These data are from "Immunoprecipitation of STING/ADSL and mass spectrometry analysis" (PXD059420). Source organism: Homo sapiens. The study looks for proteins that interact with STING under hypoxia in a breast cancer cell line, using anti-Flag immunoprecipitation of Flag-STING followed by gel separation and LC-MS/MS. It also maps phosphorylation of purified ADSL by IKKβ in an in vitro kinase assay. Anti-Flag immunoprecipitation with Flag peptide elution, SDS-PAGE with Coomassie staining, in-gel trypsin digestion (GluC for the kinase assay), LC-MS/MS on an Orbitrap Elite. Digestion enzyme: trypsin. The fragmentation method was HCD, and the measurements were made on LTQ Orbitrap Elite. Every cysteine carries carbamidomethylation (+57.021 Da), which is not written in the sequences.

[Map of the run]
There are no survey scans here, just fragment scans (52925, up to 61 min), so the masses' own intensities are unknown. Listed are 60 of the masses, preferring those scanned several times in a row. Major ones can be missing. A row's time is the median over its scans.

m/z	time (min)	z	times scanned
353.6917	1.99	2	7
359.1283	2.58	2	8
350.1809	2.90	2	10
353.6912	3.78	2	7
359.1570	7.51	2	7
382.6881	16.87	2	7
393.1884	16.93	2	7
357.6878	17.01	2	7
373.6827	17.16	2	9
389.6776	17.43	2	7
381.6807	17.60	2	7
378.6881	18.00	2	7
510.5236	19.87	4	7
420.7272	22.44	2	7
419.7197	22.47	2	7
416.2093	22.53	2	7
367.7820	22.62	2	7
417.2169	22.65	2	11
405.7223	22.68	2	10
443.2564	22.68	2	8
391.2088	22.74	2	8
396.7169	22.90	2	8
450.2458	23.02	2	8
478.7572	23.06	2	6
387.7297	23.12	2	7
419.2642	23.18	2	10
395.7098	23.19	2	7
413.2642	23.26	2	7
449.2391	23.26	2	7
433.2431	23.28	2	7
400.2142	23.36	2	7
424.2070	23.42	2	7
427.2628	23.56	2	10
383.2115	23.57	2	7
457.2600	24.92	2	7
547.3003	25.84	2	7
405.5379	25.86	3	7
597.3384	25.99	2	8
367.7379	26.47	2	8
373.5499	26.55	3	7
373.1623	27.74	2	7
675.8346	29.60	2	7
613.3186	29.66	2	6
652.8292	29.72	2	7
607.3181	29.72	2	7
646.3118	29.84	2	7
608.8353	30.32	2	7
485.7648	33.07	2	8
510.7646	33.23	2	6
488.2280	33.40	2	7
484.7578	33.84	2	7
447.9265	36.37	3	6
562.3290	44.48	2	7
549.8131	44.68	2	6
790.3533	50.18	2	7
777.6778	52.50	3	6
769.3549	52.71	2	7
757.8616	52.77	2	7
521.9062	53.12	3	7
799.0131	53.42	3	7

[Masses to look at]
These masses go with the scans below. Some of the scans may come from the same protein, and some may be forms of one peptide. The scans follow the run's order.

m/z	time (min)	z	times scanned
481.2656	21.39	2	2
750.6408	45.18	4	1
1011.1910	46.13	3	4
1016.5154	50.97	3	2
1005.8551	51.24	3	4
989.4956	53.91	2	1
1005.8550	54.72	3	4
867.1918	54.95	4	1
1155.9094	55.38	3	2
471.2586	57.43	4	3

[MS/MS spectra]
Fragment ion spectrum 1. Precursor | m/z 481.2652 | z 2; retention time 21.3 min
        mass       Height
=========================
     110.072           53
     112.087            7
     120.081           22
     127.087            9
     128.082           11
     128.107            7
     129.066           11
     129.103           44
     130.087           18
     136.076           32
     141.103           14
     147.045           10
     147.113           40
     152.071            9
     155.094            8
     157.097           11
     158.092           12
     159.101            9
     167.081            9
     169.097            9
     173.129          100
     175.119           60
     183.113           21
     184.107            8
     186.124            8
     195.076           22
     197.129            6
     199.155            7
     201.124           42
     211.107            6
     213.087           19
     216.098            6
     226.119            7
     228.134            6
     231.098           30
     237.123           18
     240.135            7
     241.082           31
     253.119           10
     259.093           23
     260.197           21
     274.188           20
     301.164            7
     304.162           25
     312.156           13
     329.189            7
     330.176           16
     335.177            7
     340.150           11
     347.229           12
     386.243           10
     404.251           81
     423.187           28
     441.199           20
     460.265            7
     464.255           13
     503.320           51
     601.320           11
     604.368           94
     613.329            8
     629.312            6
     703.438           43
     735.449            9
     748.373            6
Peak identities:
147.113  y1
260.197  y2
347.229  y3
404.251  y4
503.320  y5
604.368  y6
703.438  y7
259.093  b2
129.103  y1-H2O
130.087  y1-NH3
386.243  y4-H2O
241.082  b2-H2O
340.150  b3-H2O
441.199  b4-H2O
231.098  a2
Best candidate: EEVTVGSLK
Assignment confidence: 99%
Protein: Stimulator of interferon genes protein (STING1, Q86WV6)

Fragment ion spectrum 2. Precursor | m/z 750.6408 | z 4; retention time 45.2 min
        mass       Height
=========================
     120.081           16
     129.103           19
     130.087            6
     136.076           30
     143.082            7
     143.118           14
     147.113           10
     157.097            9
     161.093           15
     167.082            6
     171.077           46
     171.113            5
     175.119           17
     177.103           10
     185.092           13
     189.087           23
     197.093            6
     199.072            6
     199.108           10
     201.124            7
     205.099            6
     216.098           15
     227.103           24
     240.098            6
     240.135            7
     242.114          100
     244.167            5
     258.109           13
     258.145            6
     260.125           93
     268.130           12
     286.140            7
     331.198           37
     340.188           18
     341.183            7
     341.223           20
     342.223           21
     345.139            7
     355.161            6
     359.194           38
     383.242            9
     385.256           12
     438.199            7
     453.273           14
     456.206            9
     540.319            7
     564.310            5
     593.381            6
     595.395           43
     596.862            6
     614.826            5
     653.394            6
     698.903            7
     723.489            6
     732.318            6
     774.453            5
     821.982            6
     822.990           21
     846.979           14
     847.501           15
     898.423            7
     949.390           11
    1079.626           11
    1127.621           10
Peak identities:
175.119  y1
385.256  y3
595.395  y5
723.489  y6
1127.621  y10
189.087  b2
260.125  b3
359.194  b4
171.077  b2-H2O
242.114  b3-H2O
341.183  b4-H2O
161.093  a2
331.198  a4
143.118  int AV-CO
157.097  int PS-CO
167.082  int PS-H2O
171.113  int AV
185.092  int PS
199.108  int EP-CO
201.124  int IS
216.098  int SQ
227.103  int EP
240.098  int QE-H2O
240.135  int EK-H2O
258.109  int QE
258.145  int EK
268.130  int PST-H2O
286.140  int PST
340.188  int PEL
345.139  int SQE
355.161  int QEP
453.273  int PELL
Best candidate: TSAVPSTSTMSQEPELLISGMEKPLPLR
Assignment confidence: 90%
Protein: Stimulator of interferon genes protein (STING1, Q86WV6)

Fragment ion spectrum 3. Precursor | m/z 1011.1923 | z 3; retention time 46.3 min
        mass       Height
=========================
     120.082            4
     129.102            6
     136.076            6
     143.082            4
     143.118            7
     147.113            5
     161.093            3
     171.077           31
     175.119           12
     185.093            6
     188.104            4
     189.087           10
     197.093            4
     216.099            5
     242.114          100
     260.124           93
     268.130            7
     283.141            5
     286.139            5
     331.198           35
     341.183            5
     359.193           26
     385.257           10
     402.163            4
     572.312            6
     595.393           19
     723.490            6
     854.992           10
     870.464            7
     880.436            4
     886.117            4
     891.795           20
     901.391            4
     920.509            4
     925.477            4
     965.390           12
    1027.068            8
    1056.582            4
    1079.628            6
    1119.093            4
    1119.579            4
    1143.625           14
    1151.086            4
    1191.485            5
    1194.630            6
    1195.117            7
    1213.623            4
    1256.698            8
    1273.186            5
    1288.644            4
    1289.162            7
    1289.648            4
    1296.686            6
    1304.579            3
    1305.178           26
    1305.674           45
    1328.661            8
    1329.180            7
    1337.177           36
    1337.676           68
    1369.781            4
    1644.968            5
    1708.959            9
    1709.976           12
Relative to scan 2, this peptide measures about 32.02 Da heavier. The peaks in common include that scan's b2, b3, b4, y1, y3, y5 and y6.
Peak identities:
175.119  y1
385.257  y3
595.393  y5
723.490  y6
1056.582  y9
1143.625  y10
572.312  y10++
1256.698  y11
1369.781  y12
1708.959  y15
854.992  y15++
1027.068  y18++
1151.086  y20++
1194.630  y21++
1288.644  y23++
1337.177  y24++
189.087  b2
260.124  b3
359.193  b4
1079.628  y10-CH4SO
1644.968  y15-CH4SO
1119.093  y20-CH4SO++
1305.178  y24-CH4SO++
1328.661  y24-NH3++
171.077  b2-H2O
242.114  b3-H2O
341.183  b4-H2O
161.093  a2
331.198  a4
185.093  int PS
188.104  int SQ-CO
216.099  int SQ
268.130  int PST-H2O
286.139  int PST
1305.674  y24-CH4SO++ iso1
1337.676  y24++ iso1
1709.976  y15 iso1
Best candidate: TSAVPSTSTM(ox)SQEPELLISGM(ox)EKPLPLR
Assignment confidence: 99%
Protein: Stimulator of interferon genes protein (STING1, Q86WV6)

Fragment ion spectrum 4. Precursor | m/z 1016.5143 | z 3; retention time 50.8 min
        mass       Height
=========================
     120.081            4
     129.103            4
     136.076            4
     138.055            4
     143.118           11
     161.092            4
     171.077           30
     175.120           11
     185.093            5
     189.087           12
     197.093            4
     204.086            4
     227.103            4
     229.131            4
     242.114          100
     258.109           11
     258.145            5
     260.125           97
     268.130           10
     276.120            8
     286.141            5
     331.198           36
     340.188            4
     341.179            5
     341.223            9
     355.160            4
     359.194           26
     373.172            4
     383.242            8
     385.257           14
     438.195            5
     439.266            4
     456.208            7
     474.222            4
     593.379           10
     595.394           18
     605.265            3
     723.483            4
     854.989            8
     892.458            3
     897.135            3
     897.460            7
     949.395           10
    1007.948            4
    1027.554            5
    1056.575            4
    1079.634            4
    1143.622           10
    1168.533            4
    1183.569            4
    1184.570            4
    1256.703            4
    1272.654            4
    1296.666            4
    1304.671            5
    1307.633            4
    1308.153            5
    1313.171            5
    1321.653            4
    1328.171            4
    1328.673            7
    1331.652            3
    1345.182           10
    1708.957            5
Peak identities:
175.120  y1
385.257  y3
595.394  y5
723.483  y6
1143.622  y10
1256.703  y11
1708.957  y15
854.989  y15++
1345.182  y24++
189.087  b2
260.125  b3
359.194  b4
1313.171  y24-CH4SO++
171.077  b2-H2O
242.114  b3-H2O
341.179  b4-H2O
161.092  a2
331.198  a4
185.093  int PS
227.103  int EP
258.109  int QE
258.145  int EK
268.130  int PST-H2O
276.120  int STS
286.141  int PST
340.188  int PEL
355.160  int QEP
373.172  int PSTS
474.222  int PSTST
Best candidate: TSAVPSTSTM(diox)SQEPELLISGM(ox)EKPLPLR
Assignment confidence: 35%
Protein: Stimulator of interferon genes protein (STING1, Q86WV6), if the peptide is right

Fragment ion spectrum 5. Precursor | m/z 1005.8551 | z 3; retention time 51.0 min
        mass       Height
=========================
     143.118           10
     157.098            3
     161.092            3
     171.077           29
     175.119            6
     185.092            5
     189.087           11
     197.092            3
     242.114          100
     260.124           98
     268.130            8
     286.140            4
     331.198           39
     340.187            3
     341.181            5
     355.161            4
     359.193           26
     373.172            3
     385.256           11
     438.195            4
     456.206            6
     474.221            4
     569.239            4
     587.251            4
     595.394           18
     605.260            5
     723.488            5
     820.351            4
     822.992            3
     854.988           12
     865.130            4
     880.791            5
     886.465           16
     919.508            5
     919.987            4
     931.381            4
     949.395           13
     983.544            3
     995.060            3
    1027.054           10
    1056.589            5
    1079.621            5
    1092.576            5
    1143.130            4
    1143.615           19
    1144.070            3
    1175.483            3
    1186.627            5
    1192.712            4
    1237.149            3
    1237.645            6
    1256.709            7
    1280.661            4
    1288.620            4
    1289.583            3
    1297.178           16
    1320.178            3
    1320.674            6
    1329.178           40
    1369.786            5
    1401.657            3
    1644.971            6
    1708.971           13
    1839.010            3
Compared with scan 3, this peptide measures about 16.01 Da lighter. Shared peaks include that scan's y6, y9, y10, y11, y12, y15, y15++ and y18++. Shifted by that mass, divided by the ion's charge: that scan's y23++ to 1280.661, y24++ to 1329.178.
Peak identities:
175.119  y1
385.256  y3
595.394  y5
723.488  y6
1056.589  y9
1143.615  y10
1256.709  y11
1369.786  y12
1708.971  y15
854.988  y15++
919.508  y16++
983.544  y17++
1027.054  y18++
1092.576  y19++
1237.149  y22++
1280.661  y23++
1329.178  y24++
189.087  b2
260.124  b3
359.193  b4
1079.621  y10-CH4SO
1192.712  y11-CH4SO
1644.971  y15-CH4SO
822.992  y15-CH4SO++
995.060  y18-CH4SO++
1297.178  y24-CH4SO++
1320.178  y24-H2O++
1320.674  y24-NH3++
171.077  b2-H2O
242.114  b3-H2O
341.181  b4-H2O
161.092  a2
331.198  a4
157.098  int PS-CO
185.092  int PS
268.130  int PST-H2O
286.140  int PST
340.187  int PEL
355.161  int QEP
373.172  int PSTS
474.221  int PSTST
605.260  int PSTSTM
1237.645  y22++ iso1
Best candidate: TSAVPSTSTMSQEPELLISGM(ox)EKPLPLR
Assignment confidence: 99%
Protein: Stimulator of interferon genes protein (STING1, Q86WV6)

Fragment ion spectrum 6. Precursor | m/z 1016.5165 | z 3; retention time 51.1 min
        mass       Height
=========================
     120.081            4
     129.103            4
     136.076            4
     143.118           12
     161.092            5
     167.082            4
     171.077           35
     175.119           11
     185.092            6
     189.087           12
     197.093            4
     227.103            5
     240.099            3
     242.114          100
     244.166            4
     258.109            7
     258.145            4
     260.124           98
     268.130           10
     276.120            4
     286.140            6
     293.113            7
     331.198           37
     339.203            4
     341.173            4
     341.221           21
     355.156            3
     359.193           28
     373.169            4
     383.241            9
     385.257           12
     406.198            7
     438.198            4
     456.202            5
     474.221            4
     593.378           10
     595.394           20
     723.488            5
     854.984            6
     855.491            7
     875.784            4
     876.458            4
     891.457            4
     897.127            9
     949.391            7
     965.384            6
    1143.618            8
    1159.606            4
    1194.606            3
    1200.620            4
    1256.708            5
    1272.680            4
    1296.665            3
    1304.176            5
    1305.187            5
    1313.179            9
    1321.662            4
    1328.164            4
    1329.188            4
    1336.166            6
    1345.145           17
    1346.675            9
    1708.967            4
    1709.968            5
Peak identities:
175.119  y1
385.257  y3
595.394  y5
723.488  y6
1143.618  y10
1256.708  y11
1708.967  y15
854.984  y15++
189.087  b2
260.124  b3
359.193  b4
1336.166  y24-H2O++
171.077  b2-H2O
242.114  b3-H2O
161.092  a2
331.198  a4
167.082  int PS-H2O
185.092  int PS
227.103  int EP
240.099  int QE-H2O
258.109  int QE
258.145  int EK
268.130  int PST-H2O
276.120  int STS
286.140  int PST
373.169  int PSTS
474.221  int PSTST
855.491  y15++ iso1
1709.968  y15 iso1
Best candidate: TSAVPSTSTM(diox)SQEPELLISGM(ox)EKPLPLR
Assignment confidence: 35%
Protein: Stimulator of interferon genes protein (STING1, Q86WV6), if the peptide is right

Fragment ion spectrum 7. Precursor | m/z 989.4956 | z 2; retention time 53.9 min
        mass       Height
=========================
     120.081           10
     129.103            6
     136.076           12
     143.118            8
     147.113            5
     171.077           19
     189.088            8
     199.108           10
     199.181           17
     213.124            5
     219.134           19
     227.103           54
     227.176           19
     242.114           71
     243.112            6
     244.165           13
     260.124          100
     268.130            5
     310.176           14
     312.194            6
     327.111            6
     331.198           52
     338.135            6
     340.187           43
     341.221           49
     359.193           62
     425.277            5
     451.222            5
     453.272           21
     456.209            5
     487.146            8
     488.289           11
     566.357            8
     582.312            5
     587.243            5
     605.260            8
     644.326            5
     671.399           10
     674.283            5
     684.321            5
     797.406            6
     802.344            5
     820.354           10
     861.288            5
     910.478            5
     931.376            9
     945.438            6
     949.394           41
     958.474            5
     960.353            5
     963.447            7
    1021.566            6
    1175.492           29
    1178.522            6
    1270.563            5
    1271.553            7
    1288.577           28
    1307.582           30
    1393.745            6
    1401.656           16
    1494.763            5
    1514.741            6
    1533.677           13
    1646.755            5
Against scan 2, the neutral mass is about 1021.56 Da lighter. The peaks in common include scan 2's b2, b3 and b4.
Peak identities:
219.134  y2
671.399  y6
189.088  b2
260.124  b3
359.193  b4
644.326  b7
963.447  b10
1307.582  b13
1533.677  b15
1646.755  b16
171.077  b2-H2O
242.114  b3-H2O
945.438  b10-H2O
331.198  a4
340.187  int PEL
453.272  int PELL
566.357  int PELLI
605.260  int PSTSTM
Best candidate: TSAVPSTSTMSQEPELLIS
Assignment confidence: 99%
Protein: Stimulator of interferon genes protein (STING1, Q86WV6)

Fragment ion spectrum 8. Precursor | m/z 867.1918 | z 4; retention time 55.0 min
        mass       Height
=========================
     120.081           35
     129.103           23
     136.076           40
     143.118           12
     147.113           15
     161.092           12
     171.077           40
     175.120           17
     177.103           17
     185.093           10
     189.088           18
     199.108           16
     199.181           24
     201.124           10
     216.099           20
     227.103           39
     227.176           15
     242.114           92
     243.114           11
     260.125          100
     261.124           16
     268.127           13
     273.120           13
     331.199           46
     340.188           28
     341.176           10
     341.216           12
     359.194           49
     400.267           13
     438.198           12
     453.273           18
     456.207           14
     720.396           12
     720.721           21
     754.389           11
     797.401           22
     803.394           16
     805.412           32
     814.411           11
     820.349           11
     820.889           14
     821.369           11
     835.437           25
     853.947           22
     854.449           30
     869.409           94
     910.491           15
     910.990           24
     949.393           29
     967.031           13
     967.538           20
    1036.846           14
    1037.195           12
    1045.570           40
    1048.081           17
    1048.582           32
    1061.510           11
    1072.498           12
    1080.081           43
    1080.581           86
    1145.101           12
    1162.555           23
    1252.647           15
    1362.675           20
Relative to scan 3, the neutral mass is about 434.18 Da heavier. The peaks in common include scan 3's b2, b3 and b4.
Peak identities:
835.437  y7
1045.570  y9
797.401  y14++
853.947  y15++
910.491  y16++
967.031  y17++
1080.081  y19++
720.396  y19+++
189.088  b2
260.125  b3
359.194  b4
1048.081  y19-CH4SO++
171.077  b2-H2O
242.114  b3-H2O
161.092  a2
331.199  a4
340.188  int PEL
453.273  int PELL
120.081  immonium F
854.449  y15++ iso1
910.990  y16++ iso1
967.538  y17++ iso1
1048.582  y19-CH4SO++ iso1
1080.581  y19++ iso1
Best candidate: TSAVPSTSTMSQEPELLISGM(ox)EKPLPLRTDFS
Assignment confidence: 90%
Protein: Stimulator of interferon genes protein (STING1, Q86WV6)

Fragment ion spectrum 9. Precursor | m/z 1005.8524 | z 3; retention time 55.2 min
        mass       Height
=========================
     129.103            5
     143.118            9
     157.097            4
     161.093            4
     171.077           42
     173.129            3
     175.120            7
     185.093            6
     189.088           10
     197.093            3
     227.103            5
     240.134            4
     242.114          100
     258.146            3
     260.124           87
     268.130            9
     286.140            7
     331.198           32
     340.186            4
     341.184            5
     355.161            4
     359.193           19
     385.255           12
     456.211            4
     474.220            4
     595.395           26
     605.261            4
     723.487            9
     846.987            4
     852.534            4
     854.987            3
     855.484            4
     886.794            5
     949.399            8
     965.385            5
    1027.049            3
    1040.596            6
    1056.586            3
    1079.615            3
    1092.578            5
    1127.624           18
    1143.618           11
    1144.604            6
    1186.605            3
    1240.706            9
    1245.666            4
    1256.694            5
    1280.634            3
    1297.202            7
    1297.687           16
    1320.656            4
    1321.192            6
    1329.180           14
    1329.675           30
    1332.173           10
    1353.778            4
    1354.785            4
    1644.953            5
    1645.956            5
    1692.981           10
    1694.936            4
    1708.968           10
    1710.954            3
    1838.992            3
Same precursor as scan 5, but 4 min later. A modification may sit on another residue here, which would move the fragments between the two sites. The peaks in common include that scan's b4, y1, y3, y5, y6, y19++, y23++ and y24++.
Peak identities:
175.120  y1
385.255  y3
595.395  y5
723.487  y6
852.534  y7
1040.596  y9
1127.624  y10
1240.706  y11
1353.778  y12
1692.981  y15
846.987  y15++
1092.578  y19++
1186.605  y21++
1280.634  y23++
1329.180  y24++
189.088  b2
260.124  b3
359.193  b4
1320.656  y24-NH3++
171.077  b2-H2O
242.114  b3-H2O
341.184  b4-H2O
161.093  a2
331.198  a4
157.097  int PS-CO
185.093  int PS
227.103  int EP
240.134  int EK-H2O
258.146  int EK
268.130  int PST-H2O
286.140  int PST
340.186  int PEL
355.161  int QEP
474.220  int PSTST
1329.675  y24++ iso1
1354.785  y12 iso1
Best candidate: TSAVPSTSTM(ox)SQEPELLISGMEKPLPLR
Assignment confidence: 85%
Lower-ranked matches: TSAVPSTSTMSQEPELLISGM(ox)EKPLPLR (15%)
Positional isomers that this scan does not fully resolve.
Protein: Stimulator of interferon genes protein (STING1, Q86WV6)

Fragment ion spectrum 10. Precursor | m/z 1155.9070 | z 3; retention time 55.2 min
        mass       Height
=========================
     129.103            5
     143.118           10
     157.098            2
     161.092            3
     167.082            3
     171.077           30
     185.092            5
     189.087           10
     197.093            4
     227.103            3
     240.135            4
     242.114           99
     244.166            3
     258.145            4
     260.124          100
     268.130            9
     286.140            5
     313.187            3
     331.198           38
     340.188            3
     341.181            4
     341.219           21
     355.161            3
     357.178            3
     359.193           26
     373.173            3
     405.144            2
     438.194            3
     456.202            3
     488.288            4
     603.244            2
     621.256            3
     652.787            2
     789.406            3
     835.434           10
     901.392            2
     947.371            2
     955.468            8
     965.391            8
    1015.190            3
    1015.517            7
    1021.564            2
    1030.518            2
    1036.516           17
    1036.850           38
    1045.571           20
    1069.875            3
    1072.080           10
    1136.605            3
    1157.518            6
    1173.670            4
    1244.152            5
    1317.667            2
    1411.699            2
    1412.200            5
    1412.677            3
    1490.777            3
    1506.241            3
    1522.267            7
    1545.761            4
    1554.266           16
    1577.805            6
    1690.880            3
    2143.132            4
Same neutral mass as scan 8, at another charge and at about the same time. A modification may sit on another residue here, which would move the fragments between the two sites. The peaks in common include scan 8's b2, b3, b4, y7 and y9.
Peak identities:
835.434  y7
1045.571  y9
1173.670  y10
1490.777  y13
1577.805  y14
789.406  y14++
1690.880  y15
2143.132  y19
1072.080  y19++
1136.605  y20++
1244.152  y22++
1317.667  y23++
1411.699  y25++
1554.266  y28++
189.087  b2
260.124  b3
359.193  b4
1522.267  y28-CH4SO++
1545.761  y28-NH3++
171.077  b2-H2O
242.114  b3-H2O
341.181  b4-H2O
1412.200  b27-H2O++
161.092  a2
331.198  a4
157.098  int PS-CO
167.082  int PS-H2O
185.092  int PS
227.103  int EP
240.135  int EK-H2O
258.145  int EK
268.130  int PST-H2O
286.140  int PST
340.188  int PEL
355.161  int QEP
373.173  int PSTS
405.144  int SGME
621.256  int PSTSTM(ox)
Best candidate: TSAVPSTSTM(ox)SQEPELLISGMEKPLPLRTDFS
Assignment confidence: 90%
Protein: Stimulator of interferon genes protein (STING1, Q86WV6)

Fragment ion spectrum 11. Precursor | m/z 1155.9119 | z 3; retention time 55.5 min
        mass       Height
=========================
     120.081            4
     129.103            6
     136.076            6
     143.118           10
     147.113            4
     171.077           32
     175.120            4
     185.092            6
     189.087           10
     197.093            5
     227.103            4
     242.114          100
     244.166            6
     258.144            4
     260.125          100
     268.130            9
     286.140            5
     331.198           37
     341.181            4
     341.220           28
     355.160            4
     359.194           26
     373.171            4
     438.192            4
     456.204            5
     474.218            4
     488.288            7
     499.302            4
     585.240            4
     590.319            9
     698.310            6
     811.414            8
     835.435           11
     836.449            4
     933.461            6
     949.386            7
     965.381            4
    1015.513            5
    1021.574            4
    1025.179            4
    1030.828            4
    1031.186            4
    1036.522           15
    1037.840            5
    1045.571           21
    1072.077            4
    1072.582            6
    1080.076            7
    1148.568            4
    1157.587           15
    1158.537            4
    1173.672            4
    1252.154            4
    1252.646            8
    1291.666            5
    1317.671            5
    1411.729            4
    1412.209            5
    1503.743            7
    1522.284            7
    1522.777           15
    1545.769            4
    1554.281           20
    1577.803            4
Same precursor as scan 10 and at about the same time. A modification may sit on another residue here, which would move the fragments between the two sites. Shared peaks include that scan's b3, b4, y7, y9, y10, y23++, y25++ and y28++.
Peak identities:
835.435  y7
1045.571  y9
1173.672  y10
1080.076  y19++
1252.154  y22++
1317.671  y23++
1411.729  y25++
1554.281  y28++
189.087  b2
260.125  b3
359.194  b4
1522.284  y28-CH4SO++
1545.769  y28-NH3++
171.077  b2-H2O
242.114  b3-H2O
341.181  b4-H2O
1412.209  b27-H2O++
331.198  a4
185.092  int PS
227.103  int EP
258.144  int EK
268.130  int PST-H2O
286.140  int PST
355.160  int QEP
373.171  int PSTS
474.218  int PSTST
120.081  immonium F
1252.646  y22++ iso1
1522.777  y28-CH4SO++ iso1
Best candidate: TSAVPSTSTMSQEPELLISGM(ox)EKPLPLRTDFS
Assignment confidence: 50%
Lower-ranked matches: TSAVPSTSTM(ox)SQEPELLISGMEKPLPLRTDFS (40%)
Positional isomers that this scan does not fully resolve.
Protein: Stimulator of interferon genes protein (STING1, Q86WV6)

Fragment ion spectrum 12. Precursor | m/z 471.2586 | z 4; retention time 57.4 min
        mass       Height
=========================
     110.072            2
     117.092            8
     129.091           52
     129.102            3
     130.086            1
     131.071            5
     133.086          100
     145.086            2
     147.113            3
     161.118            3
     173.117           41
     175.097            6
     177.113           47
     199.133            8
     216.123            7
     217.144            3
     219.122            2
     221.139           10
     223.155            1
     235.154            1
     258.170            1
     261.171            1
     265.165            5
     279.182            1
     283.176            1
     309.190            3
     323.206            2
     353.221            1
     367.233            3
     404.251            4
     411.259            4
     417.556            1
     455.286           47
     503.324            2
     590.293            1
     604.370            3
Compared with scan 1, this peptide measures about 920.49 Da heavier. Recurring here: scan 1's y1, y4, y5 and y6.
Peak identities:
147.113  y1
404.251  y4
503.324  y5
604.370  y6
590.293  b9++
129.102  y1-H2O
130.086  y1-NH3
223.155  a2
110.072  immonium H
Best candidate: HLRQEEKEEVTVGSLK
Assignment confidence: 90%
Protein: Stimulator of interferon genes protein (STING1, Q86WV6)

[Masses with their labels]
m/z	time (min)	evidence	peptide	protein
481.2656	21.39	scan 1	EEVTVGSLK	STING1
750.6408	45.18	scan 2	TSAVPSTSTMSQEPELLISGMEKPLPLR	STING1
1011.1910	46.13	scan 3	TSAVPSTSTM(ox)SQEPELLISGM(ox)EKPLPLR	STING1
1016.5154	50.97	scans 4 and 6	TSAVPSTSTM(diox)SQEPELLISGM(ox)EKPLPLR (only a guess)	STING1, if the peptide is right
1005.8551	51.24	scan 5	TSAVPSTSTMSQEPELLISGM(ox)EKPLPLR	STING1
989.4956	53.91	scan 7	TSAVPSTSTMSQEPELLIS	STING1
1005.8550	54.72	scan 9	TSAVPSTSTM(ox)SQEPELLISGMEKPLPLR (site uncertain)	STING1
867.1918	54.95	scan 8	TSAVPSTSTMSQEPELLISGM(ox)EKPLPLRTDFS	STING1
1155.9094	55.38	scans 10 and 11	TSAVPSTSTM(ox)SQEPELLISGMEKPLPLRTDFS	STING1
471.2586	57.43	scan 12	HLRQEEKEEVTVGSLK	STING1

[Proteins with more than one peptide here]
- Scans 1, 2, 3, 5, 7, 8, 9, 10, 11 and 12: 5 peptides of Stimulator of interferon genes protein (STING1, Q86WV6). These scans cover residues 332-379 of its 379 residues. Scans 4 and 6 may belong here too.